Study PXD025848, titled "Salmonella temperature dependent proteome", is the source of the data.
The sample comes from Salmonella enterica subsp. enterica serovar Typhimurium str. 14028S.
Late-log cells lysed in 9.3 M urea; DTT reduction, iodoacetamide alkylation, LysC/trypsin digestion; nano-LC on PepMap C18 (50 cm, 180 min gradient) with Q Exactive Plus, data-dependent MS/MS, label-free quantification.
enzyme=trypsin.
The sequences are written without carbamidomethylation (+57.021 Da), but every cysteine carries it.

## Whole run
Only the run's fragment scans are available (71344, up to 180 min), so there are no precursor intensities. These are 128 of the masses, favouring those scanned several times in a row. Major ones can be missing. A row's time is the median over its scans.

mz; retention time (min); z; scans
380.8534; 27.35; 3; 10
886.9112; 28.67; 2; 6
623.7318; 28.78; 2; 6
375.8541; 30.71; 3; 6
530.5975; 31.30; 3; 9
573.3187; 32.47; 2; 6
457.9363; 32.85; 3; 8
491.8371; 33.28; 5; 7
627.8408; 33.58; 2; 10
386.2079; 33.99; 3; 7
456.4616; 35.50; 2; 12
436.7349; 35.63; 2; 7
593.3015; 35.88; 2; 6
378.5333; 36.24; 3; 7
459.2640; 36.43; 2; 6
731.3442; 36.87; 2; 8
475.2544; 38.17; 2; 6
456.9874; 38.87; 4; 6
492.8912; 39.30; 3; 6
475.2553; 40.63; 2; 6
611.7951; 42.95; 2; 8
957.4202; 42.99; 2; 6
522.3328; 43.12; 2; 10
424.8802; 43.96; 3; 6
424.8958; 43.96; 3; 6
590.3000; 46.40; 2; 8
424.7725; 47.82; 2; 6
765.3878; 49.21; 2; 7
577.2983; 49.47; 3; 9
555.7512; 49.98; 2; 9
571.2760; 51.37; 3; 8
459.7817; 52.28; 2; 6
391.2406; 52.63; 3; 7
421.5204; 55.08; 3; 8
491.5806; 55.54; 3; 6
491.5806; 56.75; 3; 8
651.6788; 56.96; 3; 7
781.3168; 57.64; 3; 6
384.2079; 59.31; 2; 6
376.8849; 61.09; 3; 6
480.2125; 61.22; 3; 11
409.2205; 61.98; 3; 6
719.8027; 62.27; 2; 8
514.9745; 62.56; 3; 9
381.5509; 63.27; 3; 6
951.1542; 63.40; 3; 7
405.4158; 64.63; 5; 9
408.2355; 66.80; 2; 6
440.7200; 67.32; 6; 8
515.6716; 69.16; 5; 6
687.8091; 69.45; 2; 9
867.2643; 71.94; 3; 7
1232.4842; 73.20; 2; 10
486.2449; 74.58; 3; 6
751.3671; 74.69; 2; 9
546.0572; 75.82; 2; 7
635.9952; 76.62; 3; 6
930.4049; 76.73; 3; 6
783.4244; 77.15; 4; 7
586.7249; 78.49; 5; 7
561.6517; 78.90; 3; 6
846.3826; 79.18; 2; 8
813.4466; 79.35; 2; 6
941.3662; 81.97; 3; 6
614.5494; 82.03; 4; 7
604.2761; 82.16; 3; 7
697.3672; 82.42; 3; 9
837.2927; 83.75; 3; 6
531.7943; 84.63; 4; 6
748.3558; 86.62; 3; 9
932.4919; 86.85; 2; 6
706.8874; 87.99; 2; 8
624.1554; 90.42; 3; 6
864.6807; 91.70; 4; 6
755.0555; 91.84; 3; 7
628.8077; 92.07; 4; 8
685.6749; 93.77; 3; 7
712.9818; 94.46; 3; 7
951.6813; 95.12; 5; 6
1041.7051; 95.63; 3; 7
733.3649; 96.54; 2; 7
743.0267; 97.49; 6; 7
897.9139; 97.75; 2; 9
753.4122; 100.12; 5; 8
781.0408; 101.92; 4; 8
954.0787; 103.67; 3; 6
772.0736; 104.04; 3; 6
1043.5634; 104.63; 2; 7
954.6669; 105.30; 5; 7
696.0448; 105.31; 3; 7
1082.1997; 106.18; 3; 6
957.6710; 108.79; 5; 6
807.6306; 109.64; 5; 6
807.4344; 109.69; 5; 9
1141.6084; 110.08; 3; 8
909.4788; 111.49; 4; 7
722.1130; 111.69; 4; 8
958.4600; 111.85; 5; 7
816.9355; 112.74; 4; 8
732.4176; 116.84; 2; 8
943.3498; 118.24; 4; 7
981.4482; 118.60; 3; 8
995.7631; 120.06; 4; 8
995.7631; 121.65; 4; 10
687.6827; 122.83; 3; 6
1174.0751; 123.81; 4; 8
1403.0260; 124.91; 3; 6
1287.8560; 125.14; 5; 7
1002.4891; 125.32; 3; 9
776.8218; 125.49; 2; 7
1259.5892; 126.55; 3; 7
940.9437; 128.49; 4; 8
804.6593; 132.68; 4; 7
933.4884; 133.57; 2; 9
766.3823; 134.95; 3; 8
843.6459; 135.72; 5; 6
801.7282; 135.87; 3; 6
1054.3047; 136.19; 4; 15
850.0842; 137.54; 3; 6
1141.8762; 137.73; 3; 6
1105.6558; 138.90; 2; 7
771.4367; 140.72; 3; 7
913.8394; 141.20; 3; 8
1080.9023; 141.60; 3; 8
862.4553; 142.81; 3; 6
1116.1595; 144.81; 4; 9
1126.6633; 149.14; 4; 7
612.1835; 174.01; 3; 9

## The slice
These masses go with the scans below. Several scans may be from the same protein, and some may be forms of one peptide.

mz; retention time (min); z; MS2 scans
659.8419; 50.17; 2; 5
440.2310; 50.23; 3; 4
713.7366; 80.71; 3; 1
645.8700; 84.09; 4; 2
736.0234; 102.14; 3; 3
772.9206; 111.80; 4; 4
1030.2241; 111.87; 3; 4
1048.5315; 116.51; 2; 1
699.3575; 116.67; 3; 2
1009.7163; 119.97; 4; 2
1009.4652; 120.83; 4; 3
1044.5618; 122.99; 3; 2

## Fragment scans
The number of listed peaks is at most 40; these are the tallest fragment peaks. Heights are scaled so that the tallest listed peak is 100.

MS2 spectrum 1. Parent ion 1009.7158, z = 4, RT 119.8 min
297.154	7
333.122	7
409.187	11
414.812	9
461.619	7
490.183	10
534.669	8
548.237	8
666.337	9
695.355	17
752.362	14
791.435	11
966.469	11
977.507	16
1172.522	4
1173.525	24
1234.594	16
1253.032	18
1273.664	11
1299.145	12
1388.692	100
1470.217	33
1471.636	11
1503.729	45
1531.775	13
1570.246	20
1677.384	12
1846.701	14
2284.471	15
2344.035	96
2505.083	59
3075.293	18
Fragment annotation:
| m/z | ion |
|---|---|
| 1388.692 | y(12) |
| 977.507 | y(8) |
| 791.435 | y(7) |
| 666.337 | y(11) 2+ |
| 333.122 | b(3) |
Peptide matches:
- NMSADTDYSIAEAAFDKGETAMTINGPWAWSNIDKSK, probability 0.60
Source protein: Maltose/maltodextrin-binding periplasmic protein (malE, P19576) (or a close relative), if the peptide is right

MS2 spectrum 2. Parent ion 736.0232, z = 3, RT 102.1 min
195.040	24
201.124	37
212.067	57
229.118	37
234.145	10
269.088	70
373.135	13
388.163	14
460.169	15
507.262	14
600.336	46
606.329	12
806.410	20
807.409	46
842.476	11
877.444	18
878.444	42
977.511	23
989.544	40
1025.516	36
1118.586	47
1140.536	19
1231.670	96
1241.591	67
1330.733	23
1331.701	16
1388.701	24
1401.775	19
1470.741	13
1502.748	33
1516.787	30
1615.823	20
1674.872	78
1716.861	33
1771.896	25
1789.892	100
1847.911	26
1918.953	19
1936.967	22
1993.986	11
Fragment annotation:
| m/z | ion |
|---|---|
| 1716.861 | y(15) |
| 1502.748 | y(13) |
| 1847.911 | y(16) |
| 1388.701 | y(12) |
| 977.511 | y(8) |
| 1615.823 | y(14) |
| 1918.953 | y(17) |
| 234.145 | y(2) |
Peptide matches:
- GETAMTINGPWAWSNIDKSK, probability 0.90
Source protein: Maltose/maltodextrin-binding periplasmic protein (malE, P19576)
Looks chimeric with: VETDFAAEVAAMSK, charge 2, m/z 734.85; its peaks: b(2) 229.118, y(5) 507.262, y(6) 606.329, y(8) 806.410, y(9) 877.444

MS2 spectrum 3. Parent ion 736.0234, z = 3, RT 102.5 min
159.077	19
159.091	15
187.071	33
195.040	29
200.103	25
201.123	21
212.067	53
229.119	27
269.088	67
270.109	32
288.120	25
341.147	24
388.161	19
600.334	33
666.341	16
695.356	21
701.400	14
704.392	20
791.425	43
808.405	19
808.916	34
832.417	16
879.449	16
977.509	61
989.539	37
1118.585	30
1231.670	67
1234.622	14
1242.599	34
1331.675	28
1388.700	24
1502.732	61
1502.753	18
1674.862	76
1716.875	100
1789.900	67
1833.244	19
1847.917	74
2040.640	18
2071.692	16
The same precursor as scan 2 and at about the same time. Recurring here: that scan's y(8), y(12), y(13), y(15) and y(16).
Fragment annotation:
| m/z | ion |
|---|---|
| 1716.875 | y(15) |
| 1847.917 | y(16) |
| 1502.732 | y(13) |
| 977.509 | y(8) |
| 791.425 | y(7) |
| 187.071 | b(2) |
| 270.109 | b(3)-H2O |
| 1331.675 | y(11) |
| 229.119 | int ID |
| 288.120 | b(3) |
| 1388.700 | y(12) |
| 341.147 | b(4)-H2O |
| 201.123 | int ID-CO |
| 704.392 | y(6) |
| 159.077 | a(2) |
| 808.405 | y(14) 2+ |
| 388.161 | int WSN |
| 666.341 | y(11) 2+ |
| 159.091 | immonium W |
| 1234.622 | y(10) |
Peptide matches:
- GETAMTINGPWAWSNIDKSK, probability 0.99
Source protein: Maltose/maltodextrin-binding periplasmic protein (malE, P19576)

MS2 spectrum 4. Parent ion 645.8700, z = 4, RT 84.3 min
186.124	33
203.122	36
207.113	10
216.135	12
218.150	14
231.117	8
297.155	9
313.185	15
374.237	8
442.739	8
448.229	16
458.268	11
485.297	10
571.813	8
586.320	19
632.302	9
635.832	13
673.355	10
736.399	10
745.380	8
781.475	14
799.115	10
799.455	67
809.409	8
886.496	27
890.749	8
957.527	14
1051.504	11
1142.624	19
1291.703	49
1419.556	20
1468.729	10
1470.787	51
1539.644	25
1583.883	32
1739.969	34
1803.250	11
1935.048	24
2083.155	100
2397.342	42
Fragment annotation:
| m/z | ion |
|---|---|
| 2083.155 | y(21) |
| 799.455 | y(7) |
| 1470.787 | y(15) |
| 1739.969 | y(18) |
| 186.124 | b(2) |
| 1583.883 | y(16) |
| 886.496 | y(8) |
| 1142.624 | y(11) |
| 313.185 | int KPS |
| 957.527 | y(9) |
| 218.150 | y(2) |
| 216.135 | int SK |
| 799.115 | y(24) 3+ |
| 571.813 | y(11) 2+ |
Peptide matches:
- GKPSKPFVGVLSAGINAASPNKELAK, probability 0.90
Source protein: Maltose/maltodextrin-binding periplasmic protein (malE, P19576)

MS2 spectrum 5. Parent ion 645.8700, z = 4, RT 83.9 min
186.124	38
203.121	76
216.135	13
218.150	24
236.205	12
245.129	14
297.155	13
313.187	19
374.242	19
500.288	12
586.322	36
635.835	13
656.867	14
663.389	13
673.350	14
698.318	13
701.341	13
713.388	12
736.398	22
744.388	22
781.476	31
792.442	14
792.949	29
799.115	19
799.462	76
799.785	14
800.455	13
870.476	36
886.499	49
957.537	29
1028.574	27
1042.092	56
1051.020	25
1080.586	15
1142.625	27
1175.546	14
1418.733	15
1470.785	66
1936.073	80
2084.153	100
Same precursor as scan 4 and at about the same time. Recurring here: that scan's b(2), y(2), y(7), y(8), y(9), y(11), y(15) and y(24) 3+.
Fragment annotation:
| m/z | ion |
|---|---|
| 799.462 | y(7) |
| 1470.785 | y(15) |
| 1042.092 | y(21) 2+ |
| 886.499 | y(8) |
| 186.124 | b(2) |
| 870.476 | y(18) 2+ |
| 957.537 | y(9) |
| 1028.574 | y(10) |
| 1142.625 | y(11) |
| 218.150 | y(2) |
| 313.187 | int KPS |
| 799.115 | y(24) 3+ |
| 245.129 | int PF |
| 792.442 | y(16) 2+ |
| 656.867 | y(13) 2+ |
| 663.389 | b(14) 2+ |
| 216.135 | int SK |
| 500.288 | int PFVGV |
Peptide matches:
- GKPSKPFVGVLSAGINAASPNKELAK, probability 0.99
Source protein: Maltose/maltodextrin-binding periplasmic protein (malE, P19576)
Looks chimeric with: MVDALQFHEEHGDVCPAQWEKGKEGMNASPDGVAK, charge 6, m/z 645.47; its peaks: y(4) 374.242, y(6) 586.322, y(7) 673.350, y(8) 744.388

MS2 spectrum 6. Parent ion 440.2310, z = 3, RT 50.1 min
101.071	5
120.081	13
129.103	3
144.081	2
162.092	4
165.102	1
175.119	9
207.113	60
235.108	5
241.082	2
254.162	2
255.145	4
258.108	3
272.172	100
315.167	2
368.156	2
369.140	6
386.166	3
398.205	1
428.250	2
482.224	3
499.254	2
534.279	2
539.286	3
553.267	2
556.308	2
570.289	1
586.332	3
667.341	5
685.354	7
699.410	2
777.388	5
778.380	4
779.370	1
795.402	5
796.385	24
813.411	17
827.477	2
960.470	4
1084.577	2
Fragment annotation:
| m/z | ion |
|---|---|
| 272.172 | y(2) |
| 207.113 | a(2) |
| 120.081 | immonium F |
| 175.119 | y(1) |
| 101.071 | immonium Q |
| 235.108 | b(2) |
| 255.145 | y(2)-NH3 |
| 258.108 | int QE |
| 586.332 | y(5) |
| 386.166 | int QEQ |
| 827.477 | y(7) |
| 1084.577 | y(9) |
| 254.162 | y(2)-H2O |
| 368.156 | int QEQ-H2O |
| 428.250 | int LAKD |
| 315.167 | int AKD |
| 699.410 | y(6) |
| 499.254 | int QEQL |
| 534.279 | y(9)-NH3 2+ |
Peptide matches:
- SFQEQLAKDPR, probability 0.99
Source protein: Maltose/maltodextrin-binding periplasmic protein (malE, P19576)

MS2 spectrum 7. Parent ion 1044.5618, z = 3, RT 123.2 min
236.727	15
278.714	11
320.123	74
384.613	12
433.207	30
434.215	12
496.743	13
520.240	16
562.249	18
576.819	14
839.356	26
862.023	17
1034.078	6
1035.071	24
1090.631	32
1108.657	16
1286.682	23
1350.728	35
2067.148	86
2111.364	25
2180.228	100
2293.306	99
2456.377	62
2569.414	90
Fragment annotation:
| m/z | ion |
|---|---|
| 2180.228 | y(21) |
| 2293.306 | y(22) |
| 2067.148 | y(20) |
| 320.123 | b(2) |
| 2456.377 | y(23) |
| 1090.631 | y(21) 2+ |
| 433.207 | b(3) |
| 839.356 | b(6) |
| 562.249 | b(4) |
| 862.023 | y(17) 2+ |
| 520.240 | int LENY |
| 1034.078 | y(20) 2+ |
Peptide matches:
- [+43.0058]-EFLENYLLTDQGLEAVNKDKPLGAVALK, probability 0.40
Source protein: Maltose/maltodextrin-binding periplasmic protein (malE, P19576), if the peptide is right

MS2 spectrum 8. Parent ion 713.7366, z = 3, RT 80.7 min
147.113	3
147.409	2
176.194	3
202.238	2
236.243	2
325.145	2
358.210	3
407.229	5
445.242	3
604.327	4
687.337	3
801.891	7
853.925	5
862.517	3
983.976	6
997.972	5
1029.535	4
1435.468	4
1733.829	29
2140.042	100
Fragment annotation:
| m/z | ion |
|---|---|
| 1029.535 | y(11) |
| 445.242 | y(4) |
| 147.113 | y(1) |
| 358.210 | y(3) |
Peptide matches:
- GKPSKPFVGVLSAGINAASPNK, probability 0.60
Source protein: Maltose/maltodextrin-binding periplasmic protein (malE, P19576), if the peptide is right

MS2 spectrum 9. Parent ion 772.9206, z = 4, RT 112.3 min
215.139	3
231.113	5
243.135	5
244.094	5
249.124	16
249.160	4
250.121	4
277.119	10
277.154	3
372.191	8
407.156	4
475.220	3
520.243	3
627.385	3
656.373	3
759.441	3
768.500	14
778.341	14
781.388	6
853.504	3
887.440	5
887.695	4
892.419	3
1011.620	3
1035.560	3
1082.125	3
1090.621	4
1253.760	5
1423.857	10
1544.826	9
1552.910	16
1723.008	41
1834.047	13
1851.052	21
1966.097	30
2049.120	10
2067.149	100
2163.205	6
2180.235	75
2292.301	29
Fragment annotation:
| m/z | ion |
|---|---|
| 2067.149 | y(20) |
| 2180.235 | y(21) |
| 1723.008 | y(17) |
| 1966.097 | y(19) |
| 249.124 | a(2) |
| 1552.910 | y(15) |
| 768.500 | y(8) |
| 778.341 | b(6)-H2O |
| 1834.047 | y(18)-NH3 |
| 1423.857 | y(14) |
| 277.119 | b(2) |
| 2049.120 | y(20)-H2O |
| 1544.826 | p 2+ |
| 372.191 | b(3)-H2O |
| 2163.205 | y(21)-NH3 |
| 243.135 | int LE |
| 1253.760 | y(12) |
| 244.094 | int EN |
| 407.156 | int ENY |
| 1090.621 | y(21) 2+ |
| 249.160 | int YL-CO |
| 1011.620 | y(10) |
| 520.243 | int LENY |
| 627.385 | y(12) 2+ |
| 853.504 | y(17)-NH3 2+ |
| 892.419 | b(7)-NH3 |
| 277.154 | int YL |
| 215.139 | int LT |
Peptide matches:
- EFLENYLLTDQGLEAVNKDKPLGAVALK, probability 0.90
Source protein: Maltose/maltodextrin-binding periplasmic protein (malE, P19576)

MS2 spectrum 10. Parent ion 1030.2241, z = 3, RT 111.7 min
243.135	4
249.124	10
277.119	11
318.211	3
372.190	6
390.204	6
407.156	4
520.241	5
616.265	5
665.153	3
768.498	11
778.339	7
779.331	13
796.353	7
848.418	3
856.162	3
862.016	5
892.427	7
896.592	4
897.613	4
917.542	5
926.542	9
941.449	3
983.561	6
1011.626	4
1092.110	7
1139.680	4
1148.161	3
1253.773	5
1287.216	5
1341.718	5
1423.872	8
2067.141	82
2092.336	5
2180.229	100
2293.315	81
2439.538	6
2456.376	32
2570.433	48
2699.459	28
Same neutral mass as scan 9, in a different charge state. The peaks in common include scan 9's b(2), y(8), y(10), y(12), y(14), y(20) and y(21).
Fragment annotation:
| m/z | ion |
|---|---|
| 2180.229 | y(21) |
| 2067.141 | y(20) |
| 2293.315 | y(22) |
| 2570.433 | y(24) |
| 2456.376 | y(23) |
| 2699.459 | y(25) |
| 779.331 | b(6)-NH3 |
| 277.119 | b(2) |
| 768.498 | y(8) |
| 249.124 | a(2) |
| 1423.872 | y(14) |
| 778.339 | b(6)-H2O |
| 796.353 | b(6) |
| 983.561 | y(19) 2+ |
| 390.204 | b(3) |
| 372.190 | b(3)-H2O |
| 1253.773 | y(12) |
| 616.265 | b(5)-NH3 |
| 917.542 | y(18)-NH3 2+ |
| 520.241 | int LENY |
| 862.016 | y(17) 2+ |
| 1341.718 | y(25)-NH3 2+ |
| 896.592 | y(9) |
| 1011.626 | y(10) |
| 243.135 | int LE |
| 407.156 | int ENY |
Peptide matches:
- EFLENYLLTDQGLEAVNKDKPLGAVALK, probability 0.99
Source protein: Maltose/maltodextrin-binding periplasmic protein (malE, P19576)

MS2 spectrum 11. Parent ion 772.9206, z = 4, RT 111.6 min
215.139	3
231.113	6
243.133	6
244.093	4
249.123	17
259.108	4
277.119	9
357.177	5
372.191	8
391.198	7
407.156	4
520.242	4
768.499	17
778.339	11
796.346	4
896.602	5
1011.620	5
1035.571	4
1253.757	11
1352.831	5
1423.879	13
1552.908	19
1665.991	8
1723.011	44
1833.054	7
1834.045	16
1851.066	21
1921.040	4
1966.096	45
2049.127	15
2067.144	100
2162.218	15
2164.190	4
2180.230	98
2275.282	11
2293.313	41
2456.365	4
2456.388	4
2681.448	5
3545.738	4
The same precursor as scan 9. The peaks in common include scan 9's y(8), y(10), y(12), y(15), y(17), y(19), y(20) and y(21).
Fragment annotation:
| m/z | ion |
|---|---|
| 2067.144 | y(20) |
| 2180.230 | y(21) |
| 1966.096 | y(19) |
| 1723.011 | y(17) |
| 2293.313 | y(22) |
| 1851.066 | y(18) |
| 1552.908 | y(15) |
| 768.499 | y(8) |
| 249.123 | a(2) |
| 1834.045 | y(18)-NH3 |
| 2162.218 | y(21)-H2O |
| 2049.127 | y(20)-H2O |
| 778.339 | b(6)-H2O |
| 1253.757 | y(12) |
| 277.119 | b(2) |
| 372.191 | b(3)-H2O |
| 1665.991 | y(16) |
| 1833.054 | y(18)-H2O |
| 391.198 | int NYL |
| 243.133 | int LE |
| 1352.831 | y(13) |
| 1011.620 | y(10) |
| 2681.448 | y(25)-H2O |
| 357.177 | int LEN |
| 796.346 | b(6) |
| 259.108 | b(2)-H2O |
| 407.156 | int ENY |
| 244.093 | int EN |
| 520.242 | int LENY |
| 2456.365 | y(23) |
| 215.139 | int LT |
Peptide matches:
- EFLENYLLTDQGLEAVNKDKPLGAVALK, probability 0.99
Source protein: Maltose/maltodextrin-binding periplasmic protein (malE, P19576)

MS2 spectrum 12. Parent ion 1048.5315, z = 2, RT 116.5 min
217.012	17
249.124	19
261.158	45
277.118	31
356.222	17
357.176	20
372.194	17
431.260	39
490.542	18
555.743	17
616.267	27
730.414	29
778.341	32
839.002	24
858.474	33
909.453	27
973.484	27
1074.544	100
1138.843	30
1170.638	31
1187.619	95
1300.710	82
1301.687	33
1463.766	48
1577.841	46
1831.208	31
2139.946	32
Relative to scan 10, this peptide measures about 992.60 Da lighter. The peaks in common include scan 10's b(2). Shifted by that mass: that scan's y(14) to 431.260 (y(4) here), y(20) to 1074.544 (y(10) here), y(21) to 1187.619 (y(11) here), y(22) to 1300.710 (y(12) here), y(23) to 1463.766 (y(13) here).
Fragment annotation:
| m/z | ion |
|---|---|
| 1074.544 | y(10) |
| 1187.619 | y(11) |
| 1300.710 | y(12) |
| 1463.766 | y(13) |
| 1577.841 | y(14) |
| 261.158 | y(2) |
| 431.260 | y(4) |
| 858.474 | y(8) |
| 778.341 | b(6)-H2O |
| 277.118 | b(2) |
| 730.414 | y(7) |
| 973.484 | y(9) |
| 616.267 | b(5)-NH3 |
| 357.176 | int LEN |
| 249.124 | a(2) |
| 372.194 | b(3)-H2O |
Peptide matches:
- EFLENYLLTDQGLEAVNK, probability 0.99
Source protein: Maltose/maltodextrin-binding periplasmic protein (malE, P19576)

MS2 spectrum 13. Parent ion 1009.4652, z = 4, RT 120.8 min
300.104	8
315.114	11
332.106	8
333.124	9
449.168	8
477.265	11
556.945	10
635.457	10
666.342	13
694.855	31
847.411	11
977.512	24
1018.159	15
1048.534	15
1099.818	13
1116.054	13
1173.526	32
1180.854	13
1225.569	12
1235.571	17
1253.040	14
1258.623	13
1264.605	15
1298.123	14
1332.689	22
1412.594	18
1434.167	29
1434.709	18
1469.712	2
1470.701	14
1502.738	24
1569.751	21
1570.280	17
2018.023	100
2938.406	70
Against scan 3, this peptide measures about 1828.78 Da heavier. Recurring here: that scan's y(8), y(11) 2+ and y(13).
Fragment annotation:
| m/z | ion |
|---|---|
| 694.855 | y(12) 2+ |
| 1502.738 | y(13) |
| 977.512 | y(8) |
| 1048.534 | y(9) |
| 1298.123 | y(23) 2+ |
| 666.342 | y(11) 2+ |
| 477.265 | y(4) |
| 315.114 | b(3)-H2O |
| 333.124 | b(3) |
| 332.106 | int DTD |
Peptide matches:
- NMSADTDYSIAEAAFNKGETAMTINGPWAWSNIDKSK, probability 0.60
Source protein: Maltose/maltodextrin-binding periplasmic protein (malE, P19576), if the peptide is right

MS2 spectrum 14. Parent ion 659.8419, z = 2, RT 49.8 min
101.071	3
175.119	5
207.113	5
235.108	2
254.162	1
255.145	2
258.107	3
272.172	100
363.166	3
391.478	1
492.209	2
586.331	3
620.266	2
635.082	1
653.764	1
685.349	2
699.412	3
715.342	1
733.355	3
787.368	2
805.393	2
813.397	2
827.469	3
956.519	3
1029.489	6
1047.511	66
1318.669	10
Same neutral mass as scan 6, in a different charge state and at about the same time. Shared peaks include that scan's b(2), y(1), y(2), y(5), y(6) and y(7).
Fragment annotation:
| m/z | ion |
|---|---|
| 272.172 | y(2) |
| 1047.511 | b(9) |
| 1318.669 | p |
| 1029.489 | b(9)-H2O |
| 175.119 | y(1) |
| 207.113 | a(2) |
| 733.355 | b(6) |
| 699.412 | y(6) |
| 101.071 | immonium Q |
| 258.107 | int QE |
| 956.519 | y(8) |
| 827.469 | y(7) |
| 363.166 | b(3) |
| 586.331 | y(5) |
| 620.266 | b(5) |
| 492.209 | b(4) |
| 255.145 | y(2)-NH3 |
| 235.108 | b(2) |
| 787.368 | b(7)-NH3 |
| 715.342 | b(6)-H2O |
| 254.162 | y(2)-H2O |
Peptide matches:
- SFQEQLAKDPR, probability 0.99
Source protein: Maltose/maltodextrin-binding periplasmic protein (malE, P19576)

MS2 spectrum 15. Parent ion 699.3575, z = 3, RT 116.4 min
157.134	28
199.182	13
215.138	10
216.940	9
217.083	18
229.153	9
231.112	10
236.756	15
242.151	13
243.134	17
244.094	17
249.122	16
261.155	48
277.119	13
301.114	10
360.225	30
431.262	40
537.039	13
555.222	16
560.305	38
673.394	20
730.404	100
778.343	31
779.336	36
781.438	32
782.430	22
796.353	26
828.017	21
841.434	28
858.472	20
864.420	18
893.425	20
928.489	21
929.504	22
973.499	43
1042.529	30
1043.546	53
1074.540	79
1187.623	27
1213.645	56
The same neutral mass as scan 12, in a different charge state and at about the same time. Recurring here: scan 12's b(2), y(2), y(4), y(7), y(8), y(9), y(10) and y(11).
Fragment annotation:
| m/z | ion |
|---|---|
| 730.404 | y(7) |
| 1074.540 | y(10) |
| 261.155 | y(2) |
| 973.499 | y(9) |
| 431.262 | y(4) |
| 560.305 | y(5) |
| 779.336 | b(6)-NH3 |
| 778.343 | b(6)-H2O |
| 360.225 | y(3) |
| 841.434 | y(8)-NH3 |
| 1187.623 | y(11) |
| 796.353 | b(6) |
| 673.394 | y(6) |
| 858.472 | y(8) |
| 217.083 | int TD |
| 243.134 | int LE |
| 244.094 | int EN |
| 249.122 | a(2) |
| 277.119 | b(2) |
| 301.114 | int DQG |
| 215.138 | int LT |
Peptide matches:
- EFLENYLLTDQGLEAVNK, probability 0.99
Source protein: Maltose/maltodextrin-binding periplasmic protein (malE, P19576)

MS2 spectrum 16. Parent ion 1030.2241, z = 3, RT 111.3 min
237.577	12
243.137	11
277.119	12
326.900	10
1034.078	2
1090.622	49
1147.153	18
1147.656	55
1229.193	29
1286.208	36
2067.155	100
Same neutral mass as scan 9, in a different charge state. The peaks in common include that scan's b(2), y(20) and y(21) 2+.
Fragment annotation:
| m/z | ion |
|---|---|
| 2067.155 | y(20) |
| 1090.622 | y(21) 2+ |
| 1147.153 | y(22) 2+ |
| 277.119 | b(2) |
| 243.137 | int LE |
| 1034.078 | y(20) 2+ |
Peptide matches:
- EFLENYLLTDQGLEAVNKDKPLGAVALK, probability 0.60
Source protein: Maltose/maltodextrin-binding periplasmic protein (malE, P19576), if the peptide is right

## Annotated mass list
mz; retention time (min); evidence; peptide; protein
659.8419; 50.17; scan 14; SFQEQLAKDPR; malE
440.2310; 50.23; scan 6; SFQEQLAKDPR; malE
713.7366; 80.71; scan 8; GKPSKPFVGVLSAGINAASPNK (uncertain); malE, if the peptide is right
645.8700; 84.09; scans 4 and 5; GKPSKPFVGVLSAGINAASPNKELAK; malE
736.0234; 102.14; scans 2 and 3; GETAMTINGPWAWSNIDKSK; malE
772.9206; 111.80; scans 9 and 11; EFLENYLLTDQGLEAVNKDKPLGAVALK; malE
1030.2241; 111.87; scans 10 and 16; EFLENYLLTDQGLEAVNKDKPLGAVALK; malE
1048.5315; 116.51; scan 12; EFLENYLLTDQGLEAVNK; malE
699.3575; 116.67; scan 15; EFLENYLLTDQGLEAVNK; malE
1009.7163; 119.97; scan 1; NMSADTDYSIAEAAFDKGETAMTINGPWAWSNIDKSK (uncertain); malE (or a close relative), if the peptide is right
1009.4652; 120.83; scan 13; NMSADTDYSIAEAAFNKGETAMTINGPWAWSNIDKSK (uncertain); malE, if the peptide is right
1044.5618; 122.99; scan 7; [+43.0058]-EFLENYLLTDQGLEAVNKDKPLGAVALK (only a guess); malE, if the peptide is right

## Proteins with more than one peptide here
- Scans 2, 3, 4, 5, 6, 9, 10, 11, 12, 14 and 15: 5 peptides of Maltose/maltodextrin-binding periplasmic protein (malE, P19576). These scans cover residues 246-265 and 278-342 of its 396 residues. Scans 1, 7, 8, 13 and 16 may belong here too.